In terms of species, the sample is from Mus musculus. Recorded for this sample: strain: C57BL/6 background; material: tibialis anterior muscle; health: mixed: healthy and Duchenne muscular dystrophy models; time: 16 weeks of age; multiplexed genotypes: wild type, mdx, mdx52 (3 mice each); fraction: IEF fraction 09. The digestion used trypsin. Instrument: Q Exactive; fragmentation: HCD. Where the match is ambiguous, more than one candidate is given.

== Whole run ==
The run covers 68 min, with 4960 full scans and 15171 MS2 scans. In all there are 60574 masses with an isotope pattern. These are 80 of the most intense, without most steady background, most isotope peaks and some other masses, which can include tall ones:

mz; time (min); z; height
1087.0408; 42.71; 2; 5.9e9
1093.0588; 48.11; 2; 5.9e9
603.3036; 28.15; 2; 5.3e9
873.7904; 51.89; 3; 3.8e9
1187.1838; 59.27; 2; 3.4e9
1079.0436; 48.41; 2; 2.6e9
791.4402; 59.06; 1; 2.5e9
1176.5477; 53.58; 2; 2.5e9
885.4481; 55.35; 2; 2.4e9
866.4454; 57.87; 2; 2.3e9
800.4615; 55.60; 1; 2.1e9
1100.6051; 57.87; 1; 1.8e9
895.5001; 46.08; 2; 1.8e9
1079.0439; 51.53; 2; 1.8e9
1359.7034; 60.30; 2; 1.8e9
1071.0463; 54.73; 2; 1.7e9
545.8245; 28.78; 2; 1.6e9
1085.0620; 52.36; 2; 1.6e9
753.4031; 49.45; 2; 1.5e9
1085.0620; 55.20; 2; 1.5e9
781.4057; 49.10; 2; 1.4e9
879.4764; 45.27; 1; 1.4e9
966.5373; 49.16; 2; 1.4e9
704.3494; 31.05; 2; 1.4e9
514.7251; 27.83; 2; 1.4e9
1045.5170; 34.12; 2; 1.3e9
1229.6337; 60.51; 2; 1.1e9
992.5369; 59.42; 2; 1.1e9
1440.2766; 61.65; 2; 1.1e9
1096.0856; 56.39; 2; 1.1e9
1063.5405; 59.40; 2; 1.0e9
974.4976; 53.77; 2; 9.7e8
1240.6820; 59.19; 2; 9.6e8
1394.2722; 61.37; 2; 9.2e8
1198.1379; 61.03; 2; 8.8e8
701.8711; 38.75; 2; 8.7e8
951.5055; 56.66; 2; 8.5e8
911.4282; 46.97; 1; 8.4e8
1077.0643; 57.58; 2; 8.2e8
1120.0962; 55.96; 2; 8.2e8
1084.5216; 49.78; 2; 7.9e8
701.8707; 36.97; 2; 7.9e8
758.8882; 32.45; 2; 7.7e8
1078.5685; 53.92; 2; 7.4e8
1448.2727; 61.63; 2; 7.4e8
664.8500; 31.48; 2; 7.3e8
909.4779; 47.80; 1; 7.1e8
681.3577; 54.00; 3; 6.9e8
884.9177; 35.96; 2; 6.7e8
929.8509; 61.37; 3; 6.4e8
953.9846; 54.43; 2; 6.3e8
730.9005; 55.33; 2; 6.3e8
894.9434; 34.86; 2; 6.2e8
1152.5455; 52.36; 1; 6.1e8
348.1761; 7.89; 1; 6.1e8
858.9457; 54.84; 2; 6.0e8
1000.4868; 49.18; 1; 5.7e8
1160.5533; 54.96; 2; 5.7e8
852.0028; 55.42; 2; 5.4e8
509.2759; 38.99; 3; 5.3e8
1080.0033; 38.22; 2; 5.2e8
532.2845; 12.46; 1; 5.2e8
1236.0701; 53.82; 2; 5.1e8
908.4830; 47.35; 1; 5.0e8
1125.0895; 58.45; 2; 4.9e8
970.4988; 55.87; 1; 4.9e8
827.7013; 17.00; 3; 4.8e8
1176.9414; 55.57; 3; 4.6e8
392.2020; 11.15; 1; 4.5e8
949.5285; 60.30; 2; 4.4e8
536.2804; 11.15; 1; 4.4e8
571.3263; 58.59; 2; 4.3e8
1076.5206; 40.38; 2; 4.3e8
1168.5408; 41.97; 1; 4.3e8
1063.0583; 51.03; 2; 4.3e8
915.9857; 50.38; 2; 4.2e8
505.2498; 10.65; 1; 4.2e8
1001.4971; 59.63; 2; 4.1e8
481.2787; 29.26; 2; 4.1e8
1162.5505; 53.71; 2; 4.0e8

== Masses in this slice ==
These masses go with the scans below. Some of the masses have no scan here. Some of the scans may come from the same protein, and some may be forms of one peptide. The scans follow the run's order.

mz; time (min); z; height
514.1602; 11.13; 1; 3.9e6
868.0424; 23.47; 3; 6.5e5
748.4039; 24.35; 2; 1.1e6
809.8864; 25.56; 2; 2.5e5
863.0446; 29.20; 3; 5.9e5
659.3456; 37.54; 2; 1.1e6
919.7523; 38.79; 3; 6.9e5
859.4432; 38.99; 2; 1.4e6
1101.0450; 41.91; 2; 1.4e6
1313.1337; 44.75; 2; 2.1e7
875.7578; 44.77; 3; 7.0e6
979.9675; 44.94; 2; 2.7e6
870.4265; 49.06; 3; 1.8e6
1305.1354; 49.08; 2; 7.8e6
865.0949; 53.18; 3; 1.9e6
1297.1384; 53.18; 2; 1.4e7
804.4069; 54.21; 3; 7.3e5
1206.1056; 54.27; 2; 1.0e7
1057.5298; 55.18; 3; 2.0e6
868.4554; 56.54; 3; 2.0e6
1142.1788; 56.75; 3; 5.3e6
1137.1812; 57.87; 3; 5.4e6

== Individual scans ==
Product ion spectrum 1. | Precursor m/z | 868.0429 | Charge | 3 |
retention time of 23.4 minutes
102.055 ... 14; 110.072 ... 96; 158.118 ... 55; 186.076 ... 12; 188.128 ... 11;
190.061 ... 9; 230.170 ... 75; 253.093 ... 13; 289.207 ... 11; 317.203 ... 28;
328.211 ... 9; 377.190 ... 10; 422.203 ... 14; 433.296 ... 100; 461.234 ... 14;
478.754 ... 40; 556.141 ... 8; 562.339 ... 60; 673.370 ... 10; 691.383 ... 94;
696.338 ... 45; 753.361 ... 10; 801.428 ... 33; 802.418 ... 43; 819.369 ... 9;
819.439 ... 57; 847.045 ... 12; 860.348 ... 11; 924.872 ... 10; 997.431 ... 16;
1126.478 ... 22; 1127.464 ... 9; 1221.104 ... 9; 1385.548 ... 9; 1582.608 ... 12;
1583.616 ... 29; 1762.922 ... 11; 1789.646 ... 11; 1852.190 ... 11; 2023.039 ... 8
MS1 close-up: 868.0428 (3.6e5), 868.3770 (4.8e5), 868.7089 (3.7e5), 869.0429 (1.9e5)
Sequence: [TMT6plex]-SSYEGDEEEEM[Oxidation]DHQEEGK[TMT6plex]
Estimated confidence: 0.99
Other contenders: none
Assignments:
* 102.06 = immonium E
* 110.07 = immonium H
* 230.17 = cleaved tag
* 253.09 = DH internal
* 289.21 = a1
* 317.20 = b1
* 433.30 = y2
* 478.75 = y6(2+)
* 562.34 = y3
* 673.37 = y4-H2O
* 691.38 = y4
* 696.34 = b4
* 753.36 = b5
* 801.43 = y5-H2O
* 802.42 = y5-NH3
* 819.44 = y5
* 997.43 = b7
* 1126.48 = b8

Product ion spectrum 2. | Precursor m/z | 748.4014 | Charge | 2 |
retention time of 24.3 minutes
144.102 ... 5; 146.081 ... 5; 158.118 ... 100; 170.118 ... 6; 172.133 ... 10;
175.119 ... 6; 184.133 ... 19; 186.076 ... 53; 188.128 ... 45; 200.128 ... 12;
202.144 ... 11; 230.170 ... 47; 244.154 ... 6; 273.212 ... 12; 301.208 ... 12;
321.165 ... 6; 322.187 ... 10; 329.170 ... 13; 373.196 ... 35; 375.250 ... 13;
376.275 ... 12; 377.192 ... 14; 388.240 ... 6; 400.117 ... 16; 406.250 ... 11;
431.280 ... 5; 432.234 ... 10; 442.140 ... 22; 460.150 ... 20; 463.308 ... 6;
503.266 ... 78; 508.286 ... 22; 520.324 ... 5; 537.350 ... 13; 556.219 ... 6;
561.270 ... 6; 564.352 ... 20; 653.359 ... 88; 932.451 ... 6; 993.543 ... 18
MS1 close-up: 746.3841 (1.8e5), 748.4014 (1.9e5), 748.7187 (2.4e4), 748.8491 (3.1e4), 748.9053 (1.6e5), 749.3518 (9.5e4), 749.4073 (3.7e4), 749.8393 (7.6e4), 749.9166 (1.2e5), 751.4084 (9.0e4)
Sequence: [TMT6plex]-ASN[Deamidated]VAGSDTSK[TMT6plex]
Estimated confidence: 0.99
Other contenders: none
Assignments:
* 230.17 = cleaved tag
* 273.21 = a1
* 301.21 = b1
* 376.28 = y1
* 388.24 = b2
* 463.31 = y2
* 503.27 = b3
* 564.35 = y3
* 932.45 = b8
* 993.54 = y8

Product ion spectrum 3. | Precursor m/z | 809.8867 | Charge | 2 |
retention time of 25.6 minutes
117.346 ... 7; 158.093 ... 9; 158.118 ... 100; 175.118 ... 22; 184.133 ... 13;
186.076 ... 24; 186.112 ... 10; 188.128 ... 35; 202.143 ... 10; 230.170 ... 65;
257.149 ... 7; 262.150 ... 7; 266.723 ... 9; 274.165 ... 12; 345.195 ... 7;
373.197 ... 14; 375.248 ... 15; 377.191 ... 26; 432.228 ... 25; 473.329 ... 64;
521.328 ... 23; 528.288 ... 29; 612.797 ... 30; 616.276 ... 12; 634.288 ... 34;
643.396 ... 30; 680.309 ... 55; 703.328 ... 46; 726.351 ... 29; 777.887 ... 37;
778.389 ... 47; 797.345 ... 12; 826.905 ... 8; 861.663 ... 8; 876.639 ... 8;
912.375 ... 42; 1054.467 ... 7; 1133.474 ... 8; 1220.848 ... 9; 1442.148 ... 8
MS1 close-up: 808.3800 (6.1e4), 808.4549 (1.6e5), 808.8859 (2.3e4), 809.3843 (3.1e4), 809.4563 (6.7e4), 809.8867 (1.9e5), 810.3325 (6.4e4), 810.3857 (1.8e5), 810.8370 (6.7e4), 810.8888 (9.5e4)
Sequence: [TMT6plex]-SDSDYDM[Oxidation]SPK[TMT6plex]
Estimated confidence: 0.99
Other contenders: none
Assignments:
* 230.17 = cleaved tag
* 432.23 = b2
* 473.33 = y2
* 616.28 = b4-H2O
* 634.29 = b4
* 643.40 = y4-CH4SO
* 777.89 = parent-CH4SO(2+)
* 778.39 = parent-CH4SO(2+) M+1
* 797.35 = b5
* 912.38 = b6

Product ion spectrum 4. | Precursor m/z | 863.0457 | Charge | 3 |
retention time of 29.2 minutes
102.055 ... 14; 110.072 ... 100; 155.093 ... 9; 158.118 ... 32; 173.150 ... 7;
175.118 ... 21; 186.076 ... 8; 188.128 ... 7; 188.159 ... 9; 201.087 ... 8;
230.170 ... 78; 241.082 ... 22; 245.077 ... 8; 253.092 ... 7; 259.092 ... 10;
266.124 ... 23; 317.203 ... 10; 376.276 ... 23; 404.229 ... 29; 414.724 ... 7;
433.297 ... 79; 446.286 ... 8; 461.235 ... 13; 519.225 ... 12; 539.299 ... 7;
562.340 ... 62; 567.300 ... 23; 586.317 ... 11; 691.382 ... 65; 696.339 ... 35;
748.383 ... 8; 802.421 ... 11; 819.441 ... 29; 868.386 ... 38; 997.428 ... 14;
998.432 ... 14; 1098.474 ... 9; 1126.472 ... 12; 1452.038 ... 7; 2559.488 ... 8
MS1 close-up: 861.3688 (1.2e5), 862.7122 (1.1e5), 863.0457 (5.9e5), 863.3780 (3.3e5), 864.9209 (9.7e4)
Sequence: [TMT6plex]-SSYEGDEEEEMDHQEEGK[TMT6plex] at M+1
Estimated confidence: 0.99
Other contenders: none
Assignments:
* 102.06 = immonium E
* 110.07 = immonium H
* 230.17 = cleaved tag
* 241.08 = EE-H2O internal
* 245.08 = DE internal
* 253.09 = DH internal
* 259.09 = EE internal
* 266.12 = HQ internal
* 317.20 = b1
* 376.28 = y1
* 433.30 = y2
* 539.30 = a3
* 562.34 = y3
* 567.30 = b3
* 691.38 = y4
* 696.34 = b4
* 802.42 = y5-NH3
* 819.44 = y5
* 868.39 = b6
* 997.43 = b7
* 998.43 = b7 M+1
* 1098.47 = a8
* 1126.47 = b8

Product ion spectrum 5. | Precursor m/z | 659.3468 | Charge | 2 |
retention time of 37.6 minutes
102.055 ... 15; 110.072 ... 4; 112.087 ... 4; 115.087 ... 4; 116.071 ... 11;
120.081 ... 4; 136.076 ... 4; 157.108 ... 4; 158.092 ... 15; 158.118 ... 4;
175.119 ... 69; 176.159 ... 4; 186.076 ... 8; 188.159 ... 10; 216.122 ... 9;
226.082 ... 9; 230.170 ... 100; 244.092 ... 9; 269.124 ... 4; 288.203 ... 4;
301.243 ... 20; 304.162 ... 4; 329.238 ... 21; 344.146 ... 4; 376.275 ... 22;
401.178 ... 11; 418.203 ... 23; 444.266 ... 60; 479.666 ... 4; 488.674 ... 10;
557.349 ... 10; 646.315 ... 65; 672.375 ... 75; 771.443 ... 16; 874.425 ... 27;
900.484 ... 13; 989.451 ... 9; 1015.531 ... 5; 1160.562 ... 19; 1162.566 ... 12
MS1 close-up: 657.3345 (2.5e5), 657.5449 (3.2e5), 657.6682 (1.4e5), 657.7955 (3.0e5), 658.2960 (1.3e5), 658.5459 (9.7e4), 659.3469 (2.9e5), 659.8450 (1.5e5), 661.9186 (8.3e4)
Sequence: [TMT6plex]-VDIDVENER
Estimated confidence: 0.99
Other contenders: none
Assignments:
* 102.06 = immonium E
* 112.09 = immonium R-NH3
* 157.11 = y1-H2O
* 158.09 = y1-NH3
* 175.12 = y1
* 226.08 = EN-H2O internal
* 230.17 = cleaved tag
* 244.09 = EN internal
* 301.24 = a1
* 304.16 = y2
* 329.24 = b1
* 344.15 = DID internal
* 401.18 = y3-NH3
* 418.20 = y3
* 444.27 = b2
* 557.35 = b3
* 646.32 = y5
* 672.38 = b4
* 771.44 = b5
* 874.43 = y7
* 900.48 = b6
* 989.45 = y8

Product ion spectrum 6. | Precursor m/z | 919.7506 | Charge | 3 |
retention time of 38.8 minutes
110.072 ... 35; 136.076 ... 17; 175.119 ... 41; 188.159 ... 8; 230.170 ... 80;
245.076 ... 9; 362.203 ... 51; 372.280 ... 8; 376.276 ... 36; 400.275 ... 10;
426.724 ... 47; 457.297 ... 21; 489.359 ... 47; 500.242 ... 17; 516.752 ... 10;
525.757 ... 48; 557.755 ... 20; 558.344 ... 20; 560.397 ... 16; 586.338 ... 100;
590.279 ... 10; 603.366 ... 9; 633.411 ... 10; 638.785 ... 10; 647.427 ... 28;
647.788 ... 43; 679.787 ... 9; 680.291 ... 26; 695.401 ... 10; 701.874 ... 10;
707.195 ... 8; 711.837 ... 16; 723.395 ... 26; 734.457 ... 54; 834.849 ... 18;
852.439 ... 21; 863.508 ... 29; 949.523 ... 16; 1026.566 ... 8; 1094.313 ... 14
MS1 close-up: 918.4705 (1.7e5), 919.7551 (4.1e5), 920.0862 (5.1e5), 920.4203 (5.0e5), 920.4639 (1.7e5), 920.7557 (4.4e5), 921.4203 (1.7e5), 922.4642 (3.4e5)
Sequence: [TMT6plex]-GLGEHEM[Oxidation]DEDEEDYESSAK[TMT6plex]L
Estimated confidence: 0.99
Other contenders: none
Assignments:
* 110.07 = immonium H
* 136.08 = immonium Y
* 230.17 = cleaved tag
* 245.08 = DE internal
* 362.20 = b5(2+)
* 372.28 = a2
* 400.28 = b2
* 426.72 = b6(2+)
* 457.30 = b3
* 489.36 = y2
* 500.24 = b7(2+)
* 557.76 = b8(2+)
* 558.34 = a4
* 560.40 = y3
* 586.34 = b4
* 603.37 = SSAK[TMT6plex] internal
* 647.43 = y4
* 679.79 = b10(2+)
* 695.40 = a5
* 723.40 = b5
* 734.46 = y5
* 852.44 = b6
* 863.51 = y6
* 1026.57 = y7

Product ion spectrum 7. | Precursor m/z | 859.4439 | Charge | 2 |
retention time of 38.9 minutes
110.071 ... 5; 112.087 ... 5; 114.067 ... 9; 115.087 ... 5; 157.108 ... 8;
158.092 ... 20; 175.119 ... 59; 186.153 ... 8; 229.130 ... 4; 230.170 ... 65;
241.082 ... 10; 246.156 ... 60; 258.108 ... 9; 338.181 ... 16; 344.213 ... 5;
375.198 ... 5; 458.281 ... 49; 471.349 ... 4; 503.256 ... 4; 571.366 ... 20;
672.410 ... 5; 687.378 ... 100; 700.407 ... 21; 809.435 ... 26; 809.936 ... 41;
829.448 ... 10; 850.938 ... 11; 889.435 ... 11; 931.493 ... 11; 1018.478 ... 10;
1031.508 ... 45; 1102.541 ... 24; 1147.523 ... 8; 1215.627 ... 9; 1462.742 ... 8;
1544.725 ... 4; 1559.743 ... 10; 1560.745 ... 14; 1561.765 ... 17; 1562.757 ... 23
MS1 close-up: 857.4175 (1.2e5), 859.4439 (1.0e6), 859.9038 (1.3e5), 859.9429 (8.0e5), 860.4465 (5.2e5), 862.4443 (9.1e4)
Sequence: [TMT6plex]-K[Succinyl]LEESDALQEAR
Estimated confidence: 0.90
Other contenders: none
Assignments:
* 112.09 = immonium R-NH3
* 157.11 = y1-H2O
* 158.09 = y1-NH3
* 175.12 = y1
* 229.13 = y2-NH3
* 230.17 = cleaved tag
* 246.16 = y2
* 258.11 = QE internal
* 375.20 = y3
* 458.28 = b1
* 503.26 = y4
* 571.37 = b2
* 672.41 = a3
* 687.38 = y6
* 700.41 = b3
* 829.45 = b4
* 889.44 = y8
* 1018.48 = y9
* 1031.51 = b6
* 1102.54 = b7
* 1147.52 = y10
* 1215.63 = b8

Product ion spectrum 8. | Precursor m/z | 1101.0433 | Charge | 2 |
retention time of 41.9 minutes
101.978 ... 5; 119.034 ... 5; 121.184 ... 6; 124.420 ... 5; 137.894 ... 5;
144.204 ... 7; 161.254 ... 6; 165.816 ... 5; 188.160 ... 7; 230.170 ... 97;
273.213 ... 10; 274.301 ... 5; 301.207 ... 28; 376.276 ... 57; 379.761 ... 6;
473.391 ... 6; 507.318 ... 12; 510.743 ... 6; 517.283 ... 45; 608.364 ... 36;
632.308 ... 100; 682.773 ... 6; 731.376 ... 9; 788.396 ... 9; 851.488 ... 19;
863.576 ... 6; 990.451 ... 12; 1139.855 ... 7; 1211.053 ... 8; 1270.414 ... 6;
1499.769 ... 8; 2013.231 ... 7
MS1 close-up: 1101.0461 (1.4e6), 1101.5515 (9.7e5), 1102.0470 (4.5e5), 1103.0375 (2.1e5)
Sequence: [TMT6plex]-ATN[Deamidated]DVGSDTC[Carbamidomethyl]VGSVTMK[TMT6plex]
Estimated confidence: 0.98
Other contenders: none
Assignments:
* 230.17 = cleaved tag
* 273.21 = a1
* 301.21 = b1
* 376.28 = y1
* 507.32 = y2
* 517.28 = b3
* 608.36 = y3
* 632.31 = b4
* 731.38 = b5
* 788.40 = b6
* 851.49 = y6
* 990.45 = b8

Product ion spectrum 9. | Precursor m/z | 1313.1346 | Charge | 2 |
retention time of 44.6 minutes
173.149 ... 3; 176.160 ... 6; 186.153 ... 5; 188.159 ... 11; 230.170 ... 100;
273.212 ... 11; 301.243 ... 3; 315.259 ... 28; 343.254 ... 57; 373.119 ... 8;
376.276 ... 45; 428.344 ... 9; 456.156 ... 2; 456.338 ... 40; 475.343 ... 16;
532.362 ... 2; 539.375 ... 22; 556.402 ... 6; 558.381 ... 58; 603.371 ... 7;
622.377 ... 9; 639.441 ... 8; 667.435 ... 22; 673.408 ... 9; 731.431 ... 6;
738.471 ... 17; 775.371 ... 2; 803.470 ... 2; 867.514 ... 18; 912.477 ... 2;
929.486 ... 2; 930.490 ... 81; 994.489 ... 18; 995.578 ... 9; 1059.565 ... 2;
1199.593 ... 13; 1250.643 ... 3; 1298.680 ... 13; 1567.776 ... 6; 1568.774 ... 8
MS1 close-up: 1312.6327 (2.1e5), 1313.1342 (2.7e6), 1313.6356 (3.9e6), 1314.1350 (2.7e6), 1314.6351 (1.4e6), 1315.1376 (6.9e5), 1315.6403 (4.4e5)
Sequence: [TMT6plex]-LLM[Oxidation]QAEQTSDGPDPC[Carbamidomethyl]DM[Oxidation]VK[TMT6plex]
Estimated confidence: 0.99
Other contenders: none
Assignments:
* 230.17 = cleaved tag
* 315.26 = a1
* 343.25 = b1
* 373.12 = DPC[Carbamidomethyl] internal
* 376.28 = y1
* 428.34 = a2
* 456.34 = b2
* 475.34 = y2
* 539.38 = b3-CH4SO
* 558.38 = y3-CH4SO
* 603.37 = b3
* 622.38 = y3
* 667.44 = b4-CH4SO
* 673.41 = y4-CH4SO
* 731.43 = b4
* 738.47 = b5-CH4SO
* 867.51 = b6-CH4SO
* 930.49 = y6-CH4SO
* 994.49 = y6
* 1059.57 = b7
* 1199.59 = y9-CH4SO
* 1298.68 = b10-CH4SO
* 1567.78 = b13-CH4SO
* 1568.77 = b13-CH4SO M+1

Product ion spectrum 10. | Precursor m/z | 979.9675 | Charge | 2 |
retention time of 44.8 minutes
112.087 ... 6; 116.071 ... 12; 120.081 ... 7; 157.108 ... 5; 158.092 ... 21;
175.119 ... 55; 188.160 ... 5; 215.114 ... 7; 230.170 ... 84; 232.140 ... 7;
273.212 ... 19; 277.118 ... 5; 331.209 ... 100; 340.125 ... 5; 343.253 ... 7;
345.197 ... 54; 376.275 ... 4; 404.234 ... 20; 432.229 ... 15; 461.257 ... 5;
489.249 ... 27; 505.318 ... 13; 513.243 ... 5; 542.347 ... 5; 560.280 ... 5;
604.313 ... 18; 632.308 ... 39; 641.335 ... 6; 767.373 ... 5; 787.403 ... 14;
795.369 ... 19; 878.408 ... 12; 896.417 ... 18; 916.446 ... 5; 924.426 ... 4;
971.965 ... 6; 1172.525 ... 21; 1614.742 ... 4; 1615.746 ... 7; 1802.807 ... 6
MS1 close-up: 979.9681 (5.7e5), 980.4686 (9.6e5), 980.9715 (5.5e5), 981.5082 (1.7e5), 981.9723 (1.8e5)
Sequence: [TMT6plex]-DSGE[Methyl]YTFEVQNDVGR
Estimated confidence: 0.90
Other contenders: none
Assignments:
* 112.09 = immonium R-NH3
* 120.08 = immonium F
* 157.11 = y1-H2O
* 158.09 = y1-NH3
* 175.12 = y1
* 215.11 = y2-NH3
* 230.17 = cleaved tag
* 232.14 = y2
* 277.12 = FE internal
* 331.21 = y3
* 345.20 = b1
* 404.23 = a2
* 432.23 = b2
* 461.26 = a3
* 489.25 = b3
* 560.28 = y5
* 604.31 = a4
* 632.31 = b4
* 767.37 = a5
* 787.40 = y7
* 795.37 = b5
* 878.41 = b6-H2O
* 896.42 = b6
* 916.45 = y8
* 1172.53 = b8
* 1614.74 = y14
* 1615.75 = y14 M+1

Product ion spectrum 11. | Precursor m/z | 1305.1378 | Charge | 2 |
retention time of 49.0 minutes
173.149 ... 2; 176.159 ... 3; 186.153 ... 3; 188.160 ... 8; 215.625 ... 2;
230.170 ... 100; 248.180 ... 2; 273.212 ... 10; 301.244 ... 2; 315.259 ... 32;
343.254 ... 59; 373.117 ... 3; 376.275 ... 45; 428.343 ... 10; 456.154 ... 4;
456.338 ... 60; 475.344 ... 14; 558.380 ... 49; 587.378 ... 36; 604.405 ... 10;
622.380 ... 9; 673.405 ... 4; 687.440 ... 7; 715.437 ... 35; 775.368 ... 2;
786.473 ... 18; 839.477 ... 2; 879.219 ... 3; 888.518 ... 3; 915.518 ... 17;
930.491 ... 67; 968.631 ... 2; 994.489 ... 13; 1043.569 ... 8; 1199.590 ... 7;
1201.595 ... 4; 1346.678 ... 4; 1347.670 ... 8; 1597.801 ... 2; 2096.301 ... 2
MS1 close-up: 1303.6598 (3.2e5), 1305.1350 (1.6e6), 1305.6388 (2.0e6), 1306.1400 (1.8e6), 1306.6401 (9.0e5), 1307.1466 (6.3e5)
Against scan 9, the neutral mass is about 15.99 Da lighter. Shared peaks include that scan's b1, b2, y1, y2, y3 and y6. Moved by the same mass: scan 9's b3 to 587.38, b4 to 715.44, b7 to 1043.57.
Sequence: [TMT6plex]-LLMQAEQTSDGPDPC[Carbamidomethyl]DM[Oxidation]VK[TMT6plex]
Estimated confidence: 0.99
Other contenders: none
Assignments:
* 230.17 = cleaved tag
* 315.26 = a1
* 343.25 = b1
* 373.12 = DPC[Carbamidomethyl] internal
* 376.28 = y1
* 428.34 = a2
* 456.34 = b2
* 475.34 = y2
* 558.38 = y3-CH4SO
* 587.38 = b3
* 622.38 = y3
* 673.41 = y4-CH4SO
* 687.44 = a4
* 715.44 = b4
* 786.47 = b5
* 915.52 = b6
* 930.49 = y6-CH4SO
* 994.49 = y6
* 1043.57 = b7
* 1199.59 = y9-CH4SO
* 1346.68 = b10

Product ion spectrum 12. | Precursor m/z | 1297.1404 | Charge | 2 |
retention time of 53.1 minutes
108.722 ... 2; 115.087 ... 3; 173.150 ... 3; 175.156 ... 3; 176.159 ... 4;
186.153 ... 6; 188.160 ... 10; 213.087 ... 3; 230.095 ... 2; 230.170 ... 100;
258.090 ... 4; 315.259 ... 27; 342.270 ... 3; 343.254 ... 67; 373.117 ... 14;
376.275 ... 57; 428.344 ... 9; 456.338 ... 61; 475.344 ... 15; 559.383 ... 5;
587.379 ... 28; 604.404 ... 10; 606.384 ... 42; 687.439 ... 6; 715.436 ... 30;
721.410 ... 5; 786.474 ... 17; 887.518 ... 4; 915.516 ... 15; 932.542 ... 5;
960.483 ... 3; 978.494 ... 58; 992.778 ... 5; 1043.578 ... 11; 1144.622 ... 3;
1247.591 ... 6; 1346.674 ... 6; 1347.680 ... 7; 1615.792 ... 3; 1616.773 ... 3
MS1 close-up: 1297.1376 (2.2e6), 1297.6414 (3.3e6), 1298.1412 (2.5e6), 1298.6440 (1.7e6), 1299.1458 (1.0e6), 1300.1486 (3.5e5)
Against scan 11, this peptide measures about 15.99 Da lighter. Recurring here: that scan's b3, b4, b5, b6, b7, b10, y1 and y2. Moved by the same mass: scan 11's y3 to 606.38, y6 to 978.49.
Sequence: [TMT6plex]-LLMQAEQTSDGPDPC[Carbamidomethyl]DMVK[TMT6plex]
Estimated confidence: 0.99
Other contenders: none
Assignments:
* 213.09 = PD internal
* 230.10 = PC[Carbamidomethyl]-CO internal
* 230.17 = cleaved tag
* 258.09 = PC[Carbamidomethyl] internal
* 315.26 = a1
* 343.25 = b1
* 373.12 = DPC[Carbamidomethyl] internal
* 376.28 = y1
* 428.34 = a2
* 456.34 = b2
* 475.34 = y2
* 559.38 = a3
* 587.38 = b3
* 606.38 = y3
* 687.44 = a4
* 715.44 = b4
* 721.41 = y4
* 786.47 = b5
* 887.52 = a6
* 915.52 = b6
* 960.48 = y6-H2O
* 978.49 = y6
* 1043.58 = b7
* 1144.62 = b8
* 1247.59 = y9
* 1346.67 = b10
* 1347.68 = b10 M+1
* 1615.79 = b13

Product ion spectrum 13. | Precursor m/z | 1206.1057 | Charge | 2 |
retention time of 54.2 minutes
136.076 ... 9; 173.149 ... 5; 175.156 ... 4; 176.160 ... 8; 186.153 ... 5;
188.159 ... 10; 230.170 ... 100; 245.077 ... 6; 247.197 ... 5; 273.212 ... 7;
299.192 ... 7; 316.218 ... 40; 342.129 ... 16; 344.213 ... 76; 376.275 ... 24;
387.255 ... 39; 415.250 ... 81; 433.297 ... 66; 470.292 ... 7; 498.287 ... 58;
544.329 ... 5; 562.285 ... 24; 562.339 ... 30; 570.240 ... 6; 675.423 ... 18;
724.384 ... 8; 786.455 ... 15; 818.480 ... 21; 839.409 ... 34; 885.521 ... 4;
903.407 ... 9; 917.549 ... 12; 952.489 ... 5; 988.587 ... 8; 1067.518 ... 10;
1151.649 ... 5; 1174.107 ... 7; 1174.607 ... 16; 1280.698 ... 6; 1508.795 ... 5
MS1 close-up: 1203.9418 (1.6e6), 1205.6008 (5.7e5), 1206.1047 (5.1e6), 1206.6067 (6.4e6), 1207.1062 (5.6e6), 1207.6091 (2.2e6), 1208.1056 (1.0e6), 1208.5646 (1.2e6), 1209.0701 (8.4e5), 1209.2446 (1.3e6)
Sequence: [TMT6plex]-NAM[Oxidation]PEDIDEYAVE[Methyl]IEGK[TMT6plex]
Estimated confidence: 0.90
Other contenders: none
Assignments:
* 136.08 = immonium Y
* 230.17 = cleaved tag
* 245.08 = ED internal
* 316.22 = a1
* 342.13 = PED internal
* 344.21 = b1
* 376.28 = y1
* 387.26 = a2
* 415.25 = b2
* 433.30 = y2
* 498.29 = b3-CH4SO
* 544.33 = y3-H2O
* 562.29 = b3
* 562.34 = y3
* 570.24 = PEDID internal
* 675.42 = y4
* 724.38 = b5-CH4SO
* 818.48 = y5
* 839.41 = b6-CH4SO
* 903.41 = b6
* 917.55 = y6
* 952.49 = b7-CH4SO
* 988.59 = y7
* 1067.52 = b8-CH4SO
* 1151.65 = y8
* 1174.11 = parent-CH4SO(2+)
* 1174.61 = parent-CH4SO(2+) M+1
* 1280.70 = y9
* 1508.80 = y11

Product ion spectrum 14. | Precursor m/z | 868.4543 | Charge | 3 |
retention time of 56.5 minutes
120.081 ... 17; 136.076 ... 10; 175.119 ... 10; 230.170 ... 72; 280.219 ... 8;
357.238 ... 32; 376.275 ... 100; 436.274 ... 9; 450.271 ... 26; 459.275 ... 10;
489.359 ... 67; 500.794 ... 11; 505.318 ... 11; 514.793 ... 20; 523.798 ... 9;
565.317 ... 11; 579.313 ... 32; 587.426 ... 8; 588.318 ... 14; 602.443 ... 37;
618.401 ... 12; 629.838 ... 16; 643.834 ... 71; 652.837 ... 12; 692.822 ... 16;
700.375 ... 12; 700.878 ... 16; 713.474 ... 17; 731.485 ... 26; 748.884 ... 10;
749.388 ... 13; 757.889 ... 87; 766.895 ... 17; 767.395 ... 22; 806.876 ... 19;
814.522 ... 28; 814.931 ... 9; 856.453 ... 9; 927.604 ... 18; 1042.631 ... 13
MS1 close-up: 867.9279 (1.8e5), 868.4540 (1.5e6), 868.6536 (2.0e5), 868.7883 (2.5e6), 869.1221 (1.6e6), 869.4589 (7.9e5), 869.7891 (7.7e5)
Sequence: no peptide assigned

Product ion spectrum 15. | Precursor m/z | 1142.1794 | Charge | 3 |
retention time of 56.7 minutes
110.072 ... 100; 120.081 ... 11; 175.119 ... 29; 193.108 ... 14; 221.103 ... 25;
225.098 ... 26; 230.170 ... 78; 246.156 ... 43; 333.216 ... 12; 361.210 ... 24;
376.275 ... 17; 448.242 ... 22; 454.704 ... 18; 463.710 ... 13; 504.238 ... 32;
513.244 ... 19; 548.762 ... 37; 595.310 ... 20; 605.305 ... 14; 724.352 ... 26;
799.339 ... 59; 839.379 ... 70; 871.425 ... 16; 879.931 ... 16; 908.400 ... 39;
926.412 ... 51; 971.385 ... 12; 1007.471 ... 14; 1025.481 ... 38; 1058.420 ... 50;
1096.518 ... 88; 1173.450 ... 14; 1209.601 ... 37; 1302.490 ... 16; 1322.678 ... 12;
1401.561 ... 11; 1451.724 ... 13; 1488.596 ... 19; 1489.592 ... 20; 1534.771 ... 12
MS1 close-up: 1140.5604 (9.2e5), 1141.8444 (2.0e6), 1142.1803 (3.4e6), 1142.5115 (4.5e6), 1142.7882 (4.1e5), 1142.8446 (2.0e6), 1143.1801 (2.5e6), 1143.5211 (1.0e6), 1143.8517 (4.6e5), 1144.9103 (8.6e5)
Sequence: [TMT6plex]-MSFEDSVAILEM[Oxidation]HSLSVEDSGDYTC[Carbamidomethyl]EAR at M+1
Estimated confidence: 0.95
Other contenders: [TMT6plex]-MSFEDSVAILEMH[Oxidation]SLSVEDSGDYTC[Carbamidomethyl]EAR at M+1, probability 0.05
Assignments (top candidate):
* 110.07 = immonium H
* 120.08 = immonium F
* 175.12 = y1
* 225.10 = HS internal
* 230.17 = cleaved tag
* 246.16 = y2
* 333.22 = a1
* 361.21 = b1
* 448.24 = b2
* 595.31 = b3
* 724.35 = b4
* 799.34 = y6
* 839.38 = b5
* 908.40 = b6-H2O
* 926.41 = b6
* 971.39 = y8
* 1007.47 = b7-H2O
* 1025.48 = b7
* 1058.42 = y9
* 1096.52 = b8
* 1173.45 = y10
* 1209.60 = b9
* 1302.49 = y11
* 1322.68 = b10
* 1401.56 = y12
* 1451.72 = b11
* 1488.60 = y13
* 1489.59 = y13 M+1
* 1534.77 = b12-CH4SO

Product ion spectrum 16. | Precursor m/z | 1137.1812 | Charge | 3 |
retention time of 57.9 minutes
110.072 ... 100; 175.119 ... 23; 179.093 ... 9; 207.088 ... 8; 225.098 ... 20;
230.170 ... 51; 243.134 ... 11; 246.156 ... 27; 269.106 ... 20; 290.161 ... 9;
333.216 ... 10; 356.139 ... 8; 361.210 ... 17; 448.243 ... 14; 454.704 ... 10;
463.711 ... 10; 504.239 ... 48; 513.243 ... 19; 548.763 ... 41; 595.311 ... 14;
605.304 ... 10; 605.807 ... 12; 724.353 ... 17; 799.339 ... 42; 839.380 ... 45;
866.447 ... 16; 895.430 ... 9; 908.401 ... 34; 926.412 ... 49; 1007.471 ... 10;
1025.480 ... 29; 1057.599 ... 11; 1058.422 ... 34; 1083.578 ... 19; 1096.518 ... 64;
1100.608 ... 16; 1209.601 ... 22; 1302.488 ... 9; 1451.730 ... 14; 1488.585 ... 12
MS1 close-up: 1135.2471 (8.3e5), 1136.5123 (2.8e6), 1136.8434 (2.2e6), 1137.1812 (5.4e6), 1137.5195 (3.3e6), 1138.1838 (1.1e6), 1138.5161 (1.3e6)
Sequence: [TMT6plex]-MSFEDSVAILEMHSLSVEDSGDYTC[Carbamidomethyl]EAR at M+2
Estimated confidence: 0.99
Other contenders: none
Assignments:
* 110.07 = immonium H
* 175.12 = y1
* 207.09 = HS-H2O internal
* 225.10 = HS internal
* 230.17 = cleaved tag
* 243.13 = LE internal
* 246.16 = y2
* 269.11 = MH internal
* 333.22 = a1
* 356.14 = MHS internal
* 361.21 = b1
* 448.24 = b2
* 595.31 = b3
* 724.35 = b4
* 799.34 = y6
* 839.38 = b5
* 908.40 = b6-H2O
* 926.41 = b6
* 1007.47 = b7-H2O
* 1025.48 = b7
* 1058.42 = y9
* 1096.52 = b8
* 1209.60 = b9
* 1302.49 = y11
* 1451.73 = b11
* 1488.59 = y13

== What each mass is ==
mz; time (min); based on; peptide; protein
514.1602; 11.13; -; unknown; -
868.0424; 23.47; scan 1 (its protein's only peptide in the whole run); [TMT6plex]-SSYEGDEEEEM[Oxidation]DHQEEGK[TMT6plex]; Usp4 (rests on one peptide)
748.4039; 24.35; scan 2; [TMT6plex]-ASN[Deamidated]VAGSDTSK[TMT6plex]; Ttn
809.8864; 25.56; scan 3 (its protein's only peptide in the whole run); [TMT6plex]-SDSDYDM[Oxidation]SPK[TMT6plex]; Pde4a (rests on one peptide)
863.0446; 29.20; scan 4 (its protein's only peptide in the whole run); [TMT6plex]-SSYEGDEEEEMDHQEEGK[TMT6plex] at M+1; Usp4 (rests on one peptide)
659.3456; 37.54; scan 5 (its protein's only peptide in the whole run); [TMT6plex]-VDIDVENER; Interferon-gamma-inducible GTPase Ifgga4 protein (G3UWE2) (rests on one peptide)
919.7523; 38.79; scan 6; [TMT6plex]-GLGEHEM[Oxidation]DEDEEDYESSAK[TMT6plex]L; Lnpep
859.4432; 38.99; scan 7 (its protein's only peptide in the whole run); [TMT6plex]-K[Succinyl]LEESDALQEAR; Timm44 (rests on one peptide)
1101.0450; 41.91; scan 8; [TMT6plex]-ATN[Deamidated]DVGSDTC[Carbamidomethyl]VGSVTMK[TMT6plex]; Ttn
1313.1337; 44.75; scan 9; [TMT6plex]-LLM[Oxidation]QAEQTSDGPDPC[Carbamidomethyl]DM[Oxidation]VK[TMT6plex]; Cacna2d1
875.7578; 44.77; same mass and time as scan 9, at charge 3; [TMT6plex]-LLM[Oxidation]QAEQTSDGPDPC[Carbamidomethyl]DM[Oxidation]VK[TMT6plex]; Cacna2d1
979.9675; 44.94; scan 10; [TMT6plex]-DSGE[Methyl]YTFEVQNDVGR; Ttn
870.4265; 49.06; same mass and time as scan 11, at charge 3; [TMT6plex]-LLMQAEQTSDGPDPC[Carbamidomethyl]DM[Oxidation]VK[TMT6plex]; Cacna2d1
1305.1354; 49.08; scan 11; [TMT6plex]-LLMQAEQTSDGPDPC[Carbamidomethyl]DM[Oxidation]VK[TMT6plex]; Cacna2d1
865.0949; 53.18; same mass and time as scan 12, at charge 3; [TMT6plex]-LLMQAEQTSDGPDPC[Carbamidomethyl]DMVK[TMT6plex]; Cacna2d1
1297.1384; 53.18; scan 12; [TMT6plex]-LLMQAEQTSDGPDPC[Carbamidomethyl]DMVK[TMT6plex]; Cacna2d1
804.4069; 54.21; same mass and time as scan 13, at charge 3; [TMT6plex]-NAM[Oxidation]PEDIDEYAVE[Methyl]IEGK[TMT6plex]; Ttn
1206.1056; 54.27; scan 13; [TMT6plex]-NAM[Oxidation]PEDIDEYAVE[Methyl]IEGK[TMT6plex]; Ttn
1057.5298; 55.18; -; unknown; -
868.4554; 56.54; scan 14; unknown; -
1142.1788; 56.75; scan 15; [TMT6plex]-MSFEDSVAILEM[Oxidation]HSLSVEDSGDYTC[Carbamidomethyl]EAR at M+1 (site uncertain); Ttn
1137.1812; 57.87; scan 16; [TMT6plex]-MSFEDSVAILEMHSLSVEDSGDYTC[Carbamidomethyl]EAR at M+2; Ttn

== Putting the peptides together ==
- Scans 2, 8, 10, 13, 15 and 16: 5 peptides of Titin (Ttn, A2ASS6). These scans cover residues 5533-5547, 8242-8269, 8361-8377, 9308-9318 and 13157-13173 of its 35213 residues.